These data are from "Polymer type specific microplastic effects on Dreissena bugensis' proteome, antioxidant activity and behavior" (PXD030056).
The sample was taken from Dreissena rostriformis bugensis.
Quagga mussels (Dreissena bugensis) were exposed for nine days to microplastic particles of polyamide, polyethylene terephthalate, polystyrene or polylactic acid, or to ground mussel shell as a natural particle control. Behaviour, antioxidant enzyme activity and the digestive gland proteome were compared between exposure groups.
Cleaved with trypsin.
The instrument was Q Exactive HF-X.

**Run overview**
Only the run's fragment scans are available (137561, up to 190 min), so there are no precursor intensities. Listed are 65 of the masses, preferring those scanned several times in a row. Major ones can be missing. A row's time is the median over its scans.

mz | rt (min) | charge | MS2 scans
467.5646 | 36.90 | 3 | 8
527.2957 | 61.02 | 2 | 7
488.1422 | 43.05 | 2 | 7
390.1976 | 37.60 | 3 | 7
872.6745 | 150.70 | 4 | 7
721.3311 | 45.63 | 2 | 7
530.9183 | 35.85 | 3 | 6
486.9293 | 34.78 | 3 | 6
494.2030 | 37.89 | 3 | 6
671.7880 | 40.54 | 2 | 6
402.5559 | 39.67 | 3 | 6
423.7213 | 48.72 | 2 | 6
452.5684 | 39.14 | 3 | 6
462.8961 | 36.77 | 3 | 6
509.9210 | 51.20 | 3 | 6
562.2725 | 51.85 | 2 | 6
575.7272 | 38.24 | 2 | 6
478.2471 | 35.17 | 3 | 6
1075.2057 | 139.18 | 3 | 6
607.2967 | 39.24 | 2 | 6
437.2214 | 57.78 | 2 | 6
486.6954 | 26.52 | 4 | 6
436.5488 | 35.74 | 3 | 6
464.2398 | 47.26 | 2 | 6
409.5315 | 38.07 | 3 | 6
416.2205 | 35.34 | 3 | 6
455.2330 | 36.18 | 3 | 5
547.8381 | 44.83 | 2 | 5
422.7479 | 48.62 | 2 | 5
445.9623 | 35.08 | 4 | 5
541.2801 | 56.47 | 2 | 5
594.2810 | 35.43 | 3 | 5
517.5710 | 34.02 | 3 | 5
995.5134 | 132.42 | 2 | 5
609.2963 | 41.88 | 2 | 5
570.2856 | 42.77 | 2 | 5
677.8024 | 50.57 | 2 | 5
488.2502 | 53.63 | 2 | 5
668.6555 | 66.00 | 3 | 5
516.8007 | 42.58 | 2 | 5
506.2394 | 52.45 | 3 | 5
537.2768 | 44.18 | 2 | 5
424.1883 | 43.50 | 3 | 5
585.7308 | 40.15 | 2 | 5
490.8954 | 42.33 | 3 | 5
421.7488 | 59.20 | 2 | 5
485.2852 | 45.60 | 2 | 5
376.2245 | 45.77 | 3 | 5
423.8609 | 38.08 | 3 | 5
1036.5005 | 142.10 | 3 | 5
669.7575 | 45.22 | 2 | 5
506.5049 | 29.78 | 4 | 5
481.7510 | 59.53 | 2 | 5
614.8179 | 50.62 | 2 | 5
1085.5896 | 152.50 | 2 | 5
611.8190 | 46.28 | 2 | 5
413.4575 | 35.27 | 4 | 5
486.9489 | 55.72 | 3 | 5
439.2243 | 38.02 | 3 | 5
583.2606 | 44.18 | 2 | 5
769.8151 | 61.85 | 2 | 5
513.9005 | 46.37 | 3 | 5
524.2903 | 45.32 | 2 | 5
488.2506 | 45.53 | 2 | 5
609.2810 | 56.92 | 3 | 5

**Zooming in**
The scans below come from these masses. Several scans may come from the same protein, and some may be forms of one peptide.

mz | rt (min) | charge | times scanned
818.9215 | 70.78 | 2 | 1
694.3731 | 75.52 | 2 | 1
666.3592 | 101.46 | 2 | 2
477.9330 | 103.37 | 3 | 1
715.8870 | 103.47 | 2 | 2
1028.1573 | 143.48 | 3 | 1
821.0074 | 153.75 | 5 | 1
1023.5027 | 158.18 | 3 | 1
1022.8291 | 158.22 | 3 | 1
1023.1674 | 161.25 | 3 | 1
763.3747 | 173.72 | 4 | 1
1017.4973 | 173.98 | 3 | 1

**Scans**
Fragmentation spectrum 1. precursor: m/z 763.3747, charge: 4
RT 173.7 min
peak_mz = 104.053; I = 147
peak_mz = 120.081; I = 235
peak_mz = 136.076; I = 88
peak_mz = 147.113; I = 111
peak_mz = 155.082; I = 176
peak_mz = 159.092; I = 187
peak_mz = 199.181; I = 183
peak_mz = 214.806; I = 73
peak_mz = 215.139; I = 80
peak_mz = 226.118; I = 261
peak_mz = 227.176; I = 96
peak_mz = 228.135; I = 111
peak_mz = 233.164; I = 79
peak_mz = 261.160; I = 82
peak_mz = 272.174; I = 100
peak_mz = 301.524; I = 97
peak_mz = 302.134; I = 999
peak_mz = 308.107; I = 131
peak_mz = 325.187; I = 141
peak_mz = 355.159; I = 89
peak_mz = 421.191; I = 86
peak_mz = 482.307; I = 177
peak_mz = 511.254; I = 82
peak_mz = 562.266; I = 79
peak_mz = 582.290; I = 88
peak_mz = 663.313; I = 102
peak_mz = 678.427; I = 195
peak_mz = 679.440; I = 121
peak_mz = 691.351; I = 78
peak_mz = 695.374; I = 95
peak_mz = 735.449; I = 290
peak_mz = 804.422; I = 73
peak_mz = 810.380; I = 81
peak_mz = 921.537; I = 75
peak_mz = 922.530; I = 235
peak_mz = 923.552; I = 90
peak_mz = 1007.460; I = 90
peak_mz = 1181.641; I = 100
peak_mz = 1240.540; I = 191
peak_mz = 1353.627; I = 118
Annotation: 120.081 [immonium F], 1240.540 [y10], 199.181 [a2], 104.053 [immonium M], 325.187 [PQV internal], 1353.627 [y11], 147.113 [y1], 663.313 [y5], 227.176 [b2], 136.076 [immonium Y], 582.290 [PQVADA internal], 511.254 [PQVAD internal], 810.380 [y6], 562.266 [y4]
Candidate sequences: {"LLEMNLMSAPQVADAILGNQMFTHYDK": "highly likely"}
From: Clathrin heavy chain linker core motif domain-containing protein (DPMN_010658, A0A9D4N2N6, Dreissena polymorpha)
Likely also present: FC[+57.0215]IMPEQVVQMWGPVPLPR [z=3] - 272.174 [y2], 308.107 [b2], 421.191 [b3], 482.307 [y4], 678.427 [y6], 735.449 [y7], 921.537 [y8]

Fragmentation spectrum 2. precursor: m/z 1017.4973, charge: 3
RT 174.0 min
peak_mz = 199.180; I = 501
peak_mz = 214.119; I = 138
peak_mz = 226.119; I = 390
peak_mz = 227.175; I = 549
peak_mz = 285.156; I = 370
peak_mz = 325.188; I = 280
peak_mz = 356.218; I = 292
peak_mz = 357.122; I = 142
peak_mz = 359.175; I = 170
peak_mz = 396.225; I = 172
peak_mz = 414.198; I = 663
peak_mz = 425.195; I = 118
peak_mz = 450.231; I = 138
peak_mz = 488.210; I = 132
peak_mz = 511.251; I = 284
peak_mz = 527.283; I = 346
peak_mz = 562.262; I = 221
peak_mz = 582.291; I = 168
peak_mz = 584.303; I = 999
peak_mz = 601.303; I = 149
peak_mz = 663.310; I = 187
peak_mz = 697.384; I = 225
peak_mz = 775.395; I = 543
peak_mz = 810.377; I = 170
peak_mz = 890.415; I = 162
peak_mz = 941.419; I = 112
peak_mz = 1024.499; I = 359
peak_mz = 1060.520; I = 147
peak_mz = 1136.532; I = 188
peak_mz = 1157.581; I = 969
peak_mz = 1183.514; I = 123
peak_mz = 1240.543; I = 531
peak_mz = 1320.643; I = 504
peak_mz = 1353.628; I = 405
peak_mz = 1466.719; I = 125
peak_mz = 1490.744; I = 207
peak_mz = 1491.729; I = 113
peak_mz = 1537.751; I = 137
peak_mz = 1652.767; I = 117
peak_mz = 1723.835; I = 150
Same neutral mass as scan 1, at another charge and at about the same time. Shared peaks include that scan's b2, y4, y5, y6, y10 and y11.
Annotation: 414.198 [QVAD internal], 227.175 [b2], 1240.543 [y10], 199.180 [a2], 1353.628 [y11], 285.156 [LGN internal], 1024.499 [y18++], 356.218 [b3], 511.251 [PQVAD internal], 325.188 [PQV internal], 562.262 [y4], 663.310 [y5], 396.225 [APQV internal], 810.377 [y6], 359.175 [MNL internal], 582.291 [PQVADA internal], 601.303 [b5], 1537.751 [y13], 1466.719 [y12], 1183.514 [y9], 1652.767 [y14], 941.419 [y7]
Candidate sequences: {"LLEMNLMSAPQVADAILGNQMFTHYDK": "almost certain"}
From: Clathrin heavy chain linker core motif domain-containing protein (DPMN_010658, A0A9D4N2N6, Dreissena polymorpha)

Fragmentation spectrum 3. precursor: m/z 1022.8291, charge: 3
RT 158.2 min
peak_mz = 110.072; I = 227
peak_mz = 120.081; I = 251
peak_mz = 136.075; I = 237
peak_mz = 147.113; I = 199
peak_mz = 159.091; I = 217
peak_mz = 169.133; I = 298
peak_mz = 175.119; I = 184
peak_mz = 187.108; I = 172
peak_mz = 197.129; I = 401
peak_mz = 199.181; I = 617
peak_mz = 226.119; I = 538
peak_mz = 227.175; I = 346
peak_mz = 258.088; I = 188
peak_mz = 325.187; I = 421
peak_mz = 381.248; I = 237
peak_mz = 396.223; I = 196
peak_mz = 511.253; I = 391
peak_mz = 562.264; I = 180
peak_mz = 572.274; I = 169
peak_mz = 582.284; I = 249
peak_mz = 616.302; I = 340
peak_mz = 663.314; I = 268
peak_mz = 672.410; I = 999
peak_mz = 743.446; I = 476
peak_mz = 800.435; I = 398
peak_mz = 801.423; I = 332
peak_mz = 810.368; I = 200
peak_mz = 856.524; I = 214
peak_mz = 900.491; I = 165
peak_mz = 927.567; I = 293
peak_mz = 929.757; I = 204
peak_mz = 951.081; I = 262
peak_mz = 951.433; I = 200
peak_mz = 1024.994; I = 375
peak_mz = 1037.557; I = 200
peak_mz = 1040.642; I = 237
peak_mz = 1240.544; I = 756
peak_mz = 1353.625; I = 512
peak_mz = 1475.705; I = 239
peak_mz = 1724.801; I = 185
Annotation: 1240.544 [y10], 199.181 [a2], 1353.625 [y11], 325.187 [PQV internal], 511.253 [PQVAD internal], 227.175 [b2], 663.314 [y5], 120.081 [immonium F], 136.075 [immonium Y], 110.072 [immonium H], 147.113 [y1], 396.223 [APQV internal], 562.264 [y4]
Candidate sequences: {"LLEMNLM[+15.9949]SAPQVADAILGNQMFTHYDK": "about even", "LLEM[+15.9949]NLMSAPQVADAILGNQMFTHYDK": "about even"}
The doubt is over which residue is modified.
From: Clathrin heavy chain linker core motif domain-containing protein (DPMN_010658, A0A9D4N2N6, Dreissena polymorpha)

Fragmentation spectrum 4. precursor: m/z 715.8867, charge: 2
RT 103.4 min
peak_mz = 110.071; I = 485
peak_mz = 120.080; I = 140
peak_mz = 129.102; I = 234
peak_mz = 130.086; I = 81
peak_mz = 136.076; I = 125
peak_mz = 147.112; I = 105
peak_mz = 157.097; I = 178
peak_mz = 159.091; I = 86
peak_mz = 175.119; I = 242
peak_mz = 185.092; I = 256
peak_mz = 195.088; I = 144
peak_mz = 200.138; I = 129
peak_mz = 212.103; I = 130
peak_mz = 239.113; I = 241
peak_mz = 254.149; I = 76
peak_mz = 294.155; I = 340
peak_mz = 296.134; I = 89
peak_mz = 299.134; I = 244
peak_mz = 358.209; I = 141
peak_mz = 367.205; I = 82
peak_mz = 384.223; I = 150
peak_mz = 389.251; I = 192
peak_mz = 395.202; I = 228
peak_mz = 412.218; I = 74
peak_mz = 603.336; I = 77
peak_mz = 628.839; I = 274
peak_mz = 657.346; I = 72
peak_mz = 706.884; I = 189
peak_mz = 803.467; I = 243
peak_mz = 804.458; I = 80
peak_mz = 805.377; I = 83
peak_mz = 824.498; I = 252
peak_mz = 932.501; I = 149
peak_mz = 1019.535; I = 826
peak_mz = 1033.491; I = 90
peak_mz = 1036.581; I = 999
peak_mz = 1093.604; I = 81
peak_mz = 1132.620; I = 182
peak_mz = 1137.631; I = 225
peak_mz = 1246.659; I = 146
Annotation: 1036.581 [y8], 110.071 [immonium H], 294.155 [b3], 628.839 [b11++], 824.498 [y6], 175.119 [y1], 239.113 [HT internal], 129.102 [a2], 395.202 [b4], 1137.631 [y9], 706.884 [parent-H2O++], 157.097 [b2], 195.088 [GH internal], 120.080 [immonium F], 136.076 [immonium Y], 296.134 [GHT internal], 367.205 [a4], 657.346 [y11-H2O++]
Candidate sequences: {"VGHTPDYIFLLR": "highly likely"}
From: Clathrin heavy chain linker core motif domain-containing protein (DPMN_010658, A0A9D4N2N6, Dreissena polymorpha)

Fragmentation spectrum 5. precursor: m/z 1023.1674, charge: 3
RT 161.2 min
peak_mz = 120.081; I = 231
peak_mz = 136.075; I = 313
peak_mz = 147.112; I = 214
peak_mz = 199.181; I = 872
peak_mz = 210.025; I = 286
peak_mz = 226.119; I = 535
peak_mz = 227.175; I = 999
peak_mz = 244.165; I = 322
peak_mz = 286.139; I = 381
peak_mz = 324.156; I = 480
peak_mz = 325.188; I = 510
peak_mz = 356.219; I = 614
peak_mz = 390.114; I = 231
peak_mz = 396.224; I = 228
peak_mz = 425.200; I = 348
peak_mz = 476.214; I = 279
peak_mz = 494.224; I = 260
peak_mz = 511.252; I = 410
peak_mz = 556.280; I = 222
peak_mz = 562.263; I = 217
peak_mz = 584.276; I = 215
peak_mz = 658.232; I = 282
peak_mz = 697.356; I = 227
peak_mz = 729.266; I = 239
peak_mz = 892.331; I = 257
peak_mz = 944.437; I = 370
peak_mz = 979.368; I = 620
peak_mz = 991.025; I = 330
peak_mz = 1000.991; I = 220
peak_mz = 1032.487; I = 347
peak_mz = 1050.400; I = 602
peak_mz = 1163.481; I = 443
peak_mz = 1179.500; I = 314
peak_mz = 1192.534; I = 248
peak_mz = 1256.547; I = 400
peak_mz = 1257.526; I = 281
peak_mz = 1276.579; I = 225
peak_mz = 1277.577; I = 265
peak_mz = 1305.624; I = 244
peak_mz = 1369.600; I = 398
Annotation: 227.175 [b2], 199.181 [a2], 356.219 [b3], 325.188 [PQV internal], 511.252 [PQVAD internal], 1256.547 [y10], 1369.600 [y11], 286.139 [VAD internal], 425.200 [y3], 1032.487 [y18++], 136.075 [immonium Y], 1192.534 [y10-CH4SO], 1305.624 [y11-CH4SO], 120.081 [immonium F], 396.224 [APQV internal], 697.356 [b6-NH3], 562.263 [y4], 584.276 [b5-NH3], 147.112 [y1]
Candidate sequences: {"LLEMNLMSAPQVADAILGNQM[+15.9949]FTHYDK isolated at M+1": "highly likely"}
From: Clathrin heavy chain linker core motif domain-containing protein (DPMN_010658, A0A9D4N2N6, Dreissena polymorpha)

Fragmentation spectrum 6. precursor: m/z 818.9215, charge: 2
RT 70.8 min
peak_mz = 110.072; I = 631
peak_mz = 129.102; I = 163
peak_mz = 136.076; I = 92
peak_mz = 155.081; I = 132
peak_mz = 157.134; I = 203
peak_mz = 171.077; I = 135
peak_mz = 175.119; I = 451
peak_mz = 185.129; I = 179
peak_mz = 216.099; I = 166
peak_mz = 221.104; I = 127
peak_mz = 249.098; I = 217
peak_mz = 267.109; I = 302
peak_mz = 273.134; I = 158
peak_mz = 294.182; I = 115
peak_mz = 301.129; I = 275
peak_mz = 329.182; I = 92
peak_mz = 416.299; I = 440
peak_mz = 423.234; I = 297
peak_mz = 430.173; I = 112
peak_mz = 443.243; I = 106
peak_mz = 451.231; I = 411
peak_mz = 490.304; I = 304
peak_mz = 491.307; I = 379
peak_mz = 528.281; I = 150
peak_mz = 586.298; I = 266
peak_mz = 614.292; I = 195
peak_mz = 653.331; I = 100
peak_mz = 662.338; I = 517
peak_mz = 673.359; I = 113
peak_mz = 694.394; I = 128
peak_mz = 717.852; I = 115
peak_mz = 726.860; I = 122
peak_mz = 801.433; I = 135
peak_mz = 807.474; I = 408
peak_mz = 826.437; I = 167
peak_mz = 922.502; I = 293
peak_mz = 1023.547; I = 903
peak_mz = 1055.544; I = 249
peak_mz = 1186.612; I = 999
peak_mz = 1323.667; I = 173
Annotation: 1186.612 [y9], 1023.547 [y8], 110.072 [immonium H], 662.338 [y10++], 175.119 [y1], 416.299 [y3], 451.231 [b4], 807.474 [y6], 267.109 [EH internal], 423.234 [a4], 922.502 [y7], 301.129 [HY internal], 586.298 [a5], 249.098 [EH-H2O internal], 157.134 [a2], 614.292 [b5], 185.129 [b2], 1323.667 [y10], 273.134 [HY-CO internal], 694.394 [y5], 726.860 [y11++], 717.852 [y11-H2O++], 430.173 [EHY internal], 653.331 [y10-H2O++], 136.076 [immonium Y]
Candidate sequences: {"ALEHYTDLYDIKR": "almost certain"}
From: Clathrin heavy chain linker core motif domain-containing protein (DPMN_010658, A0A9D4N2N6, Dreissena polymorpha)

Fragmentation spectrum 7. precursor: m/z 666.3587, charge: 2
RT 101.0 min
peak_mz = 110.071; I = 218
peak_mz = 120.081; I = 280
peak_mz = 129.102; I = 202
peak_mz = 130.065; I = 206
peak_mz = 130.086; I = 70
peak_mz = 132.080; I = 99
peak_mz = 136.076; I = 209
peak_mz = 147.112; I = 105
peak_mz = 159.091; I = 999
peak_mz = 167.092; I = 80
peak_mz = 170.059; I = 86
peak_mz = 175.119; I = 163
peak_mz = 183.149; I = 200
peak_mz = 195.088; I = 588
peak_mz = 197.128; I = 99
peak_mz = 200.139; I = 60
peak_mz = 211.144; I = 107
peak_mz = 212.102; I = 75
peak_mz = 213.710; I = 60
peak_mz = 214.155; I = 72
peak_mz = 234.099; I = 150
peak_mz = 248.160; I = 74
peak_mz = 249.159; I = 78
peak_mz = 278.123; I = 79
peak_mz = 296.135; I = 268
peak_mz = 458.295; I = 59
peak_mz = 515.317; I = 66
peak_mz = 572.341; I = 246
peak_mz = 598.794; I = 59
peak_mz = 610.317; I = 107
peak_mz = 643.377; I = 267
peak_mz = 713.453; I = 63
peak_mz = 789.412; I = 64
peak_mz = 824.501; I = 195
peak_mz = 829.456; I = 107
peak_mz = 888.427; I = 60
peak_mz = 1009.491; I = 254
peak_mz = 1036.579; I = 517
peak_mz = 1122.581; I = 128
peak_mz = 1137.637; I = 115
Compared with scan 4, the neutral mass is about 99.06 Da lighter. Shared peaks include that scan's y1, y6, y8 and y9.
Annotation: 195.088 [b2], 1036.579 [y8], 120.081 [immonium F], 296.135 [b3], 110.071 [immonium H], 136.076 [immonium Y], 824.501 [y6], 175.119 [y1], 1137.637 [y9], 167.092 [a2], 278.123 [b3-H2O]
Candidate sequences: {"GHTPDYIFLLR": "more likely than not"}
From: Clathrin heavy chain linker core motif domain-containing protein (DPMN_010658, A0A9D4N2N6, Dreissena polymorpha), if the peptide is right

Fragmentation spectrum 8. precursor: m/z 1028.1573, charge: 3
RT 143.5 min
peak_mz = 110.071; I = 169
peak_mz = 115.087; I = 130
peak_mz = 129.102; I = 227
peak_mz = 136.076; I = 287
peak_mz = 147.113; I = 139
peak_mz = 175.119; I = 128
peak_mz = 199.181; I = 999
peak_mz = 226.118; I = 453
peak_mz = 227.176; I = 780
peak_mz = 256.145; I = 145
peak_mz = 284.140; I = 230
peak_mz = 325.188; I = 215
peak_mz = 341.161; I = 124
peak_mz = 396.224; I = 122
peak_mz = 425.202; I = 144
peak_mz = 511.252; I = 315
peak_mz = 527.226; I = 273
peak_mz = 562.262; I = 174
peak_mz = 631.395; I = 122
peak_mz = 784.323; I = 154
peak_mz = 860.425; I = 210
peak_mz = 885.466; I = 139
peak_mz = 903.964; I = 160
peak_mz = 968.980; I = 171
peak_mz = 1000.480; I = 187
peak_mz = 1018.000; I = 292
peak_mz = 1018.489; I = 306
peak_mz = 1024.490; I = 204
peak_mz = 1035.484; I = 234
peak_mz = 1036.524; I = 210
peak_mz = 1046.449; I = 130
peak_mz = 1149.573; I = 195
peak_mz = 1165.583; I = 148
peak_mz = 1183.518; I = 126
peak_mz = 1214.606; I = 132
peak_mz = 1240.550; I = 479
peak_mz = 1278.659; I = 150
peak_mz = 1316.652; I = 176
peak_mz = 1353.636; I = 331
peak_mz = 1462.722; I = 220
Relative to scan 2, this peptide measures about 31.98 Da heavier. Recurring here: that scan's b2, y4, y9, y10, y11 and y18++.
Annotation: 199.181 [a2], 227.176 [b2], 1240.550 [y10], 226.118 [PQ internal], 1353.636 [y11], 511.252 [PQVAD internal], 136.076 [immonium Y], 1035.484 [b9], 129.102 [y1-H2O], 325.188 [PQV internal], 1024.490 [y18++], 562.262 [y4], 110.071 [immonium H], 425.202 [y3], 147.113 [y1], 1183.518 [y9], 396.224 [APQV internal]
Candidate sequences: {"LLEM[+15.9949]NLM[+15.9949]SAPQVADAILGNQMFTHYDK": "highly likely"}
From: Clathrin heavy chain linker core motif domain-containing protein (DPMN_010658, A0A9D4N2N6, Dreissena polymorpha)

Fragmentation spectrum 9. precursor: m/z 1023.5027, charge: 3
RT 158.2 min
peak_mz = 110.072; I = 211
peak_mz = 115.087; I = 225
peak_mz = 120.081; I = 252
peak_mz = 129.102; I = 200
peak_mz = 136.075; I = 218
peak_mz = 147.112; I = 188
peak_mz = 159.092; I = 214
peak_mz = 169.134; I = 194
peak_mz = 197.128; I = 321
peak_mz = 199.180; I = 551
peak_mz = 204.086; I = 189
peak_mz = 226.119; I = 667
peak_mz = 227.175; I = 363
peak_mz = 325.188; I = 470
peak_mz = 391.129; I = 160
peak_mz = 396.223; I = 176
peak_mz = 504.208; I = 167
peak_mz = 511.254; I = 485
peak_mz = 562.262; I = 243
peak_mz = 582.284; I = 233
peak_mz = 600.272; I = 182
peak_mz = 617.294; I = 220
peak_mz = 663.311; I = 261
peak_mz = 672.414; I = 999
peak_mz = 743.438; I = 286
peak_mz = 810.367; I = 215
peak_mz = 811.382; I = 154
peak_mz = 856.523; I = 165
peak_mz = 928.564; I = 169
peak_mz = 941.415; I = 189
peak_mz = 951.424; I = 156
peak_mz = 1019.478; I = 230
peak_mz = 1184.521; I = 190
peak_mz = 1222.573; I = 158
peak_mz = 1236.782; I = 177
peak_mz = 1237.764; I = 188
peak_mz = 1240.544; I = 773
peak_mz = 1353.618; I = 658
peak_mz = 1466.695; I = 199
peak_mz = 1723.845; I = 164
Annotation: 1240.544 [y10], 226.119 [PQ internal], 1353.618 [y11], 199.180 [a2], 325.188 [PQV internal], 227.175 [b2], 663.311 [y5], 120.081 [immonium F], 562.262 [y4], 582.284 [PQVADA internal], 1019.478 [b9], 617.294 [b5], 136.075 [immonium Y], 810.367 [y6], 110.072 [immonium H], 129.102 [y1-H2O], 1466.695 [y12], 941.415 [y7], 147.112 [y1], 600.272 [b5-NH3], 396.223 [APQV internal], 504.208 [LEM[+15.9949]N internal], 1723.845 [y15], 391.129 [EM[+15.9949]N internal]
Candidate sequences: {"LLEM[+15.9949]NLMSAPQVADAILGNQMFTHYDK isolated at M+2": "highly likely"}
From: Clathrin heavy chain linker core motif domain-containing protein (DPMN_010658, A0A9D4N2N6, Dreissena polymorpha)

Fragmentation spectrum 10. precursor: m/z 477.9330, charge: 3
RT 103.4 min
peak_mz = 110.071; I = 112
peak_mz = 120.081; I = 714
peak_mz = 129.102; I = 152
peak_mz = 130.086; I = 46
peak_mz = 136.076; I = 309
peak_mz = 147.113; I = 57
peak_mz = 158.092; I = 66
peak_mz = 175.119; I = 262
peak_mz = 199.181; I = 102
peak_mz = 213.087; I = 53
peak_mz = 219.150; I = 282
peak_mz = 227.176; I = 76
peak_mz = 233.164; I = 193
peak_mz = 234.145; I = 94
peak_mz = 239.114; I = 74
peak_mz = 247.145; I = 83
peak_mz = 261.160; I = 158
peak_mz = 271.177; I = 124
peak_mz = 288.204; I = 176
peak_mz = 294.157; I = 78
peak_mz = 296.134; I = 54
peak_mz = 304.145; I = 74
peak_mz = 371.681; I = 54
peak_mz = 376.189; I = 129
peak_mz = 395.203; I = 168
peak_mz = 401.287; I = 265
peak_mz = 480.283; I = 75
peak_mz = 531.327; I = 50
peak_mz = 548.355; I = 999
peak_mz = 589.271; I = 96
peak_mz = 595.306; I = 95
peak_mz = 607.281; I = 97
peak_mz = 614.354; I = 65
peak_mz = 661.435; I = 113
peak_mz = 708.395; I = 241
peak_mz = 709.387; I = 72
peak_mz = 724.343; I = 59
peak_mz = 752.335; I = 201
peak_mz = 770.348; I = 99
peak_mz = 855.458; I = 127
Annotation: 548.355 [y4], 120.081 [immonium F], 136.076 [immonium Y], 401.287 [y3], 175.119 [y1], 752.335 [b7-H2O], 233.164 [IF-CO internal], 288.204 [y2], 395.203 [b4], 261.160 [IF internal], 129.102 [a2], 271.177 [y2-NH3], 661.435 [y5], 110.071 [immonium H], 199.181 [LL-CO internal], 770.348 [b7], 607.281 [b6], 589.271 [b6-H2O], 294.157 [b3], 227.176 [LL internal], 239.114 [HT internal], 304.145 [b6++], 158.092 [y1-NH3], 296.134 [GHT internal], 213.087 [PD internal], 531.327 [y4-NH3]
Candidate sequences: {"VGHTPDYIFLLR isolated at M+1": "almost certain"}
From: Clathrin heavy chain linker core motif domain-containing protein (DPMN_010658, A0A9D4N2N6, Dreissena polymorpha)

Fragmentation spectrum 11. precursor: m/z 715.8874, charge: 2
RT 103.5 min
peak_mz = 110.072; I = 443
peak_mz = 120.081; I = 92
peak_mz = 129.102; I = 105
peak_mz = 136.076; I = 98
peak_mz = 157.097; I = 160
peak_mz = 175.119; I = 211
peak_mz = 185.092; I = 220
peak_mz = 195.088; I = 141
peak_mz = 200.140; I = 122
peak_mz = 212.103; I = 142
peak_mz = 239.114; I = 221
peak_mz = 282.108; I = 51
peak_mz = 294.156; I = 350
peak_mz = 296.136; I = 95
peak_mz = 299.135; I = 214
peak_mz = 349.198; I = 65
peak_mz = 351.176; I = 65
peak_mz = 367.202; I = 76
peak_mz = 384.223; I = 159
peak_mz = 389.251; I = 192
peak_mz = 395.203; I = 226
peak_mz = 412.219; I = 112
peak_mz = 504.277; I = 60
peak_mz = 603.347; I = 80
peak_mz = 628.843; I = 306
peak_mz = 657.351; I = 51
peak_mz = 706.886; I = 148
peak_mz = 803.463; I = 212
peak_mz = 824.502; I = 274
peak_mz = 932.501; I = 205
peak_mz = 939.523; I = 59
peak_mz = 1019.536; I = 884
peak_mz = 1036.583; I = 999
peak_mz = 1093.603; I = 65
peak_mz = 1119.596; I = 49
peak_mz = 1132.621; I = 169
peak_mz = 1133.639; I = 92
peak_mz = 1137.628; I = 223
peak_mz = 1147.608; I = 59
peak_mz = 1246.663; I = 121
Same precursor as scan 4 and at about the same time. Shared peaks include that scan's b2, b3, b4, b11++, y1, y6, y8 and y9.
Annotation: 1036.583 [y8], 110.072 [immonium H], 294.156 [b3], 628.843 [b11++], 824.502 [y6], 395.203 [b4], 1137.628 [y9], 239.114 [HT internal], 175.119 [y1], 157.097 [b2], 706.886 [parent-H2O++], 195.088 [GH internal], 129.102 [a2], 136.076 [immonium Y], 296.136 [GHT internal], 120.081 [immonium F], 939.523 [y7], 657.351 [y11-H2O++]
Candidate sequences: {"VGHTPDYIFLLR": "highly likely"}
From: Clathrin heavy chain linker core motif domain-containing protein (DPMN_010658, A0A9D4N2N6, Dreissena polymorpha)

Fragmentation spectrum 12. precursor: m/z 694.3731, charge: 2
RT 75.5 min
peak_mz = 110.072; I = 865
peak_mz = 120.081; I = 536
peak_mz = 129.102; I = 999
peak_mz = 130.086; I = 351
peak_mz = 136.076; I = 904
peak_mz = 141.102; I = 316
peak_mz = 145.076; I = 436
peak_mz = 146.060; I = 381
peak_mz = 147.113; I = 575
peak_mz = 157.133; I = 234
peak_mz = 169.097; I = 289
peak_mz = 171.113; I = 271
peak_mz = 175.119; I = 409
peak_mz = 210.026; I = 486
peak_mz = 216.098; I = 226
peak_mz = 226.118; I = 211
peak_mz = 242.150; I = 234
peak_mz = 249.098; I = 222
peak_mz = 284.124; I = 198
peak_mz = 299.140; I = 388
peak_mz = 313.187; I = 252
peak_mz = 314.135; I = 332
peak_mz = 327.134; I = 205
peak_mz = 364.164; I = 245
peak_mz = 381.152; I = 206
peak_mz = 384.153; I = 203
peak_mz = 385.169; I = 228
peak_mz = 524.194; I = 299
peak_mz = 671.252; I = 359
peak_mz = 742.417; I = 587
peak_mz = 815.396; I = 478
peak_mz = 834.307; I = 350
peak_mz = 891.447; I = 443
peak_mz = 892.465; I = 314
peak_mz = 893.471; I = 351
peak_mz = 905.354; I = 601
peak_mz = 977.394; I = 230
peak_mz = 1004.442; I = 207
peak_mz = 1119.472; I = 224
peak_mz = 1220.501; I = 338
Annotation: 129.102 [y1-H2O], 147.113 [y1], 130.086 [y1-NH3]
Candidate sequences: {"QNLQVC[+57.0215]VQIASK": "less likely", "QLNQVC[+57.0215]VQIASK": "less likely"}
These differ by one swap of neighbours.
From: Clathrin heavy chain linker core motif domain-containing protein (DPMN_010658, A0A9D4N2N6, Dreissena polymorpha), if the peptide is right

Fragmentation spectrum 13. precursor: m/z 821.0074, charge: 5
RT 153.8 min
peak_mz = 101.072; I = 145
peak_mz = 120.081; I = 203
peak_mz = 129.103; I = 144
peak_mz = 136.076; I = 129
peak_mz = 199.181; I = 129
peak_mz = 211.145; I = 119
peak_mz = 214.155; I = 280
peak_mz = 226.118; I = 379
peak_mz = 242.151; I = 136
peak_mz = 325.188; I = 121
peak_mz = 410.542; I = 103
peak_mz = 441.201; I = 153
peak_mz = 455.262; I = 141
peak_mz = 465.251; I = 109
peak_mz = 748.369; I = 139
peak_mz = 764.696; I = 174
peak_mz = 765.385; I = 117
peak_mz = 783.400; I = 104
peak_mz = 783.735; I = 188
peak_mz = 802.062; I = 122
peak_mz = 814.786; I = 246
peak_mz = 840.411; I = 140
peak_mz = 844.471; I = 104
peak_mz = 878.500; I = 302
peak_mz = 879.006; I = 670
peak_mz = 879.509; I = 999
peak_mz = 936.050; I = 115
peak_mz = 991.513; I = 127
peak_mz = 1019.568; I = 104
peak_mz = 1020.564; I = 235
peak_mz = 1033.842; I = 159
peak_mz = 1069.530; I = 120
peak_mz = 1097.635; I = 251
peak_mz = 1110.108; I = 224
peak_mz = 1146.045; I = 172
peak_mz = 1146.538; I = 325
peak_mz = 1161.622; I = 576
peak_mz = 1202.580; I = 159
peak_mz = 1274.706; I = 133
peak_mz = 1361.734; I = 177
Annotation: 1146.538 [y19++ 13C], 120.081 [immonium F], 1146.045 [y19++], 1202.580 [y20++], 101.072 [immonium Q], 129.103 [y1-H2O], 748.369 [y6], 199.181 [a2], 136.076 [immonium Y], 802.062 [y20+++]
Candidate sequences: {"LLEMNLMSAPQVADAILGNQMFTHYDKAHIAQLC[+57.0215]EK": "about even"}
From: Clathrin heavy chain linker core motif domain-containing protein (DPMN_010658, A0A9D4N2N6, Dreissena polymorpha), if the peptide is right

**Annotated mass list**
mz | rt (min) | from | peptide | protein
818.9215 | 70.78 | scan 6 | ALEHYTDLYDIKR | Clathrin heavy chain linker core motif domain-containing protein (A0A9D4N2N6)
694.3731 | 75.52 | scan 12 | QNLQVC[+57.0215]VQIASK (only a guess) | Clathrin heavy chain linker core motif domain-containing protein (A0A9D4N2N6), if the peptide is right
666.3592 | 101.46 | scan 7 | GHTPDYIFLLR (uncertain) | Clathrin heavy chain linker core motif domain-containing protein (A0A9D4N2N6), if the peptide is right
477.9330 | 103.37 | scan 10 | VGHTPDYIFLLR isolated at M+1 | Clathrin heavy chain linker core motif domain-containing protein (A0A9D4N2N6)
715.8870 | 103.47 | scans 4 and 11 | VGHTPDYIFLLR | Clathrin heavy chain linker core motif domain-containing protein (A0A9D4N2N6)
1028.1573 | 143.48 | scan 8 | LLEM[+15.9949]NLM[+15.9949]SAPQVADAILGNQMFTHYDK | Clathrin heavy chain linker core motif domain-containing protein (A0A9D4N2N6)
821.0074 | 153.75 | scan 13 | LLEMNLMSAPQVADAILGNQMFTHYDKAHIAQLC[+57.0215]EK (uncertain) | Clathrin heavy chain linker core motif domain-containing protein (A0A9D4N2N6), if the peptide is right
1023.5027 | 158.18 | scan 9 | LLEM[+15.9949]NLMSAPQVADAILGNQMFTHYDK isolated at M+2 | Clathrin heavy chain linker core motif domain-containing protein (A0A9D4N2N6)
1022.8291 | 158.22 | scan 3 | LLEMNLM[+15.9949]SAPQVADAILGNQMFTHYDK (site uncertain) | Clathrin heavy chain linker core motif domain-containing protein (A0A9D4N2N6)
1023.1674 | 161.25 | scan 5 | LLEMNLMSAPQVADAILGNQM[+15.9949]FTHYDK isolated at M+1 | Clathrin heavy chain linker core motif domain-containing protein (A0A9D4N2N6)
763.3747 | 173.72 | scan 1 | LLEMNLMSAPQVADAILGNQMFTHYDK | Clathrin heavy chain linker core motif domain-containing protein (A0A9D4N2N6)
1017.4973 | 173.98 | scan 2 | LLEMNLMSAPQVADAILGNQMFTHYDK | Clathrin heavy chain linker core motif domain-containing protein (A0A9D4N2N6)

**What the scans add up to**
- Scans 1, 2, 3, 4, 5, 6, 8, 9, 10 and 11: 3 peptides of Clathrin heavy chain linker core motif domain-containing protein (DPMN_010658, A0A9D4N2N6, Dreissena polymorpha). These scans cover residues 517-528, 593-619 and 635-647 of its 727 residues. Scans 7, 12 and 13 may belong here too.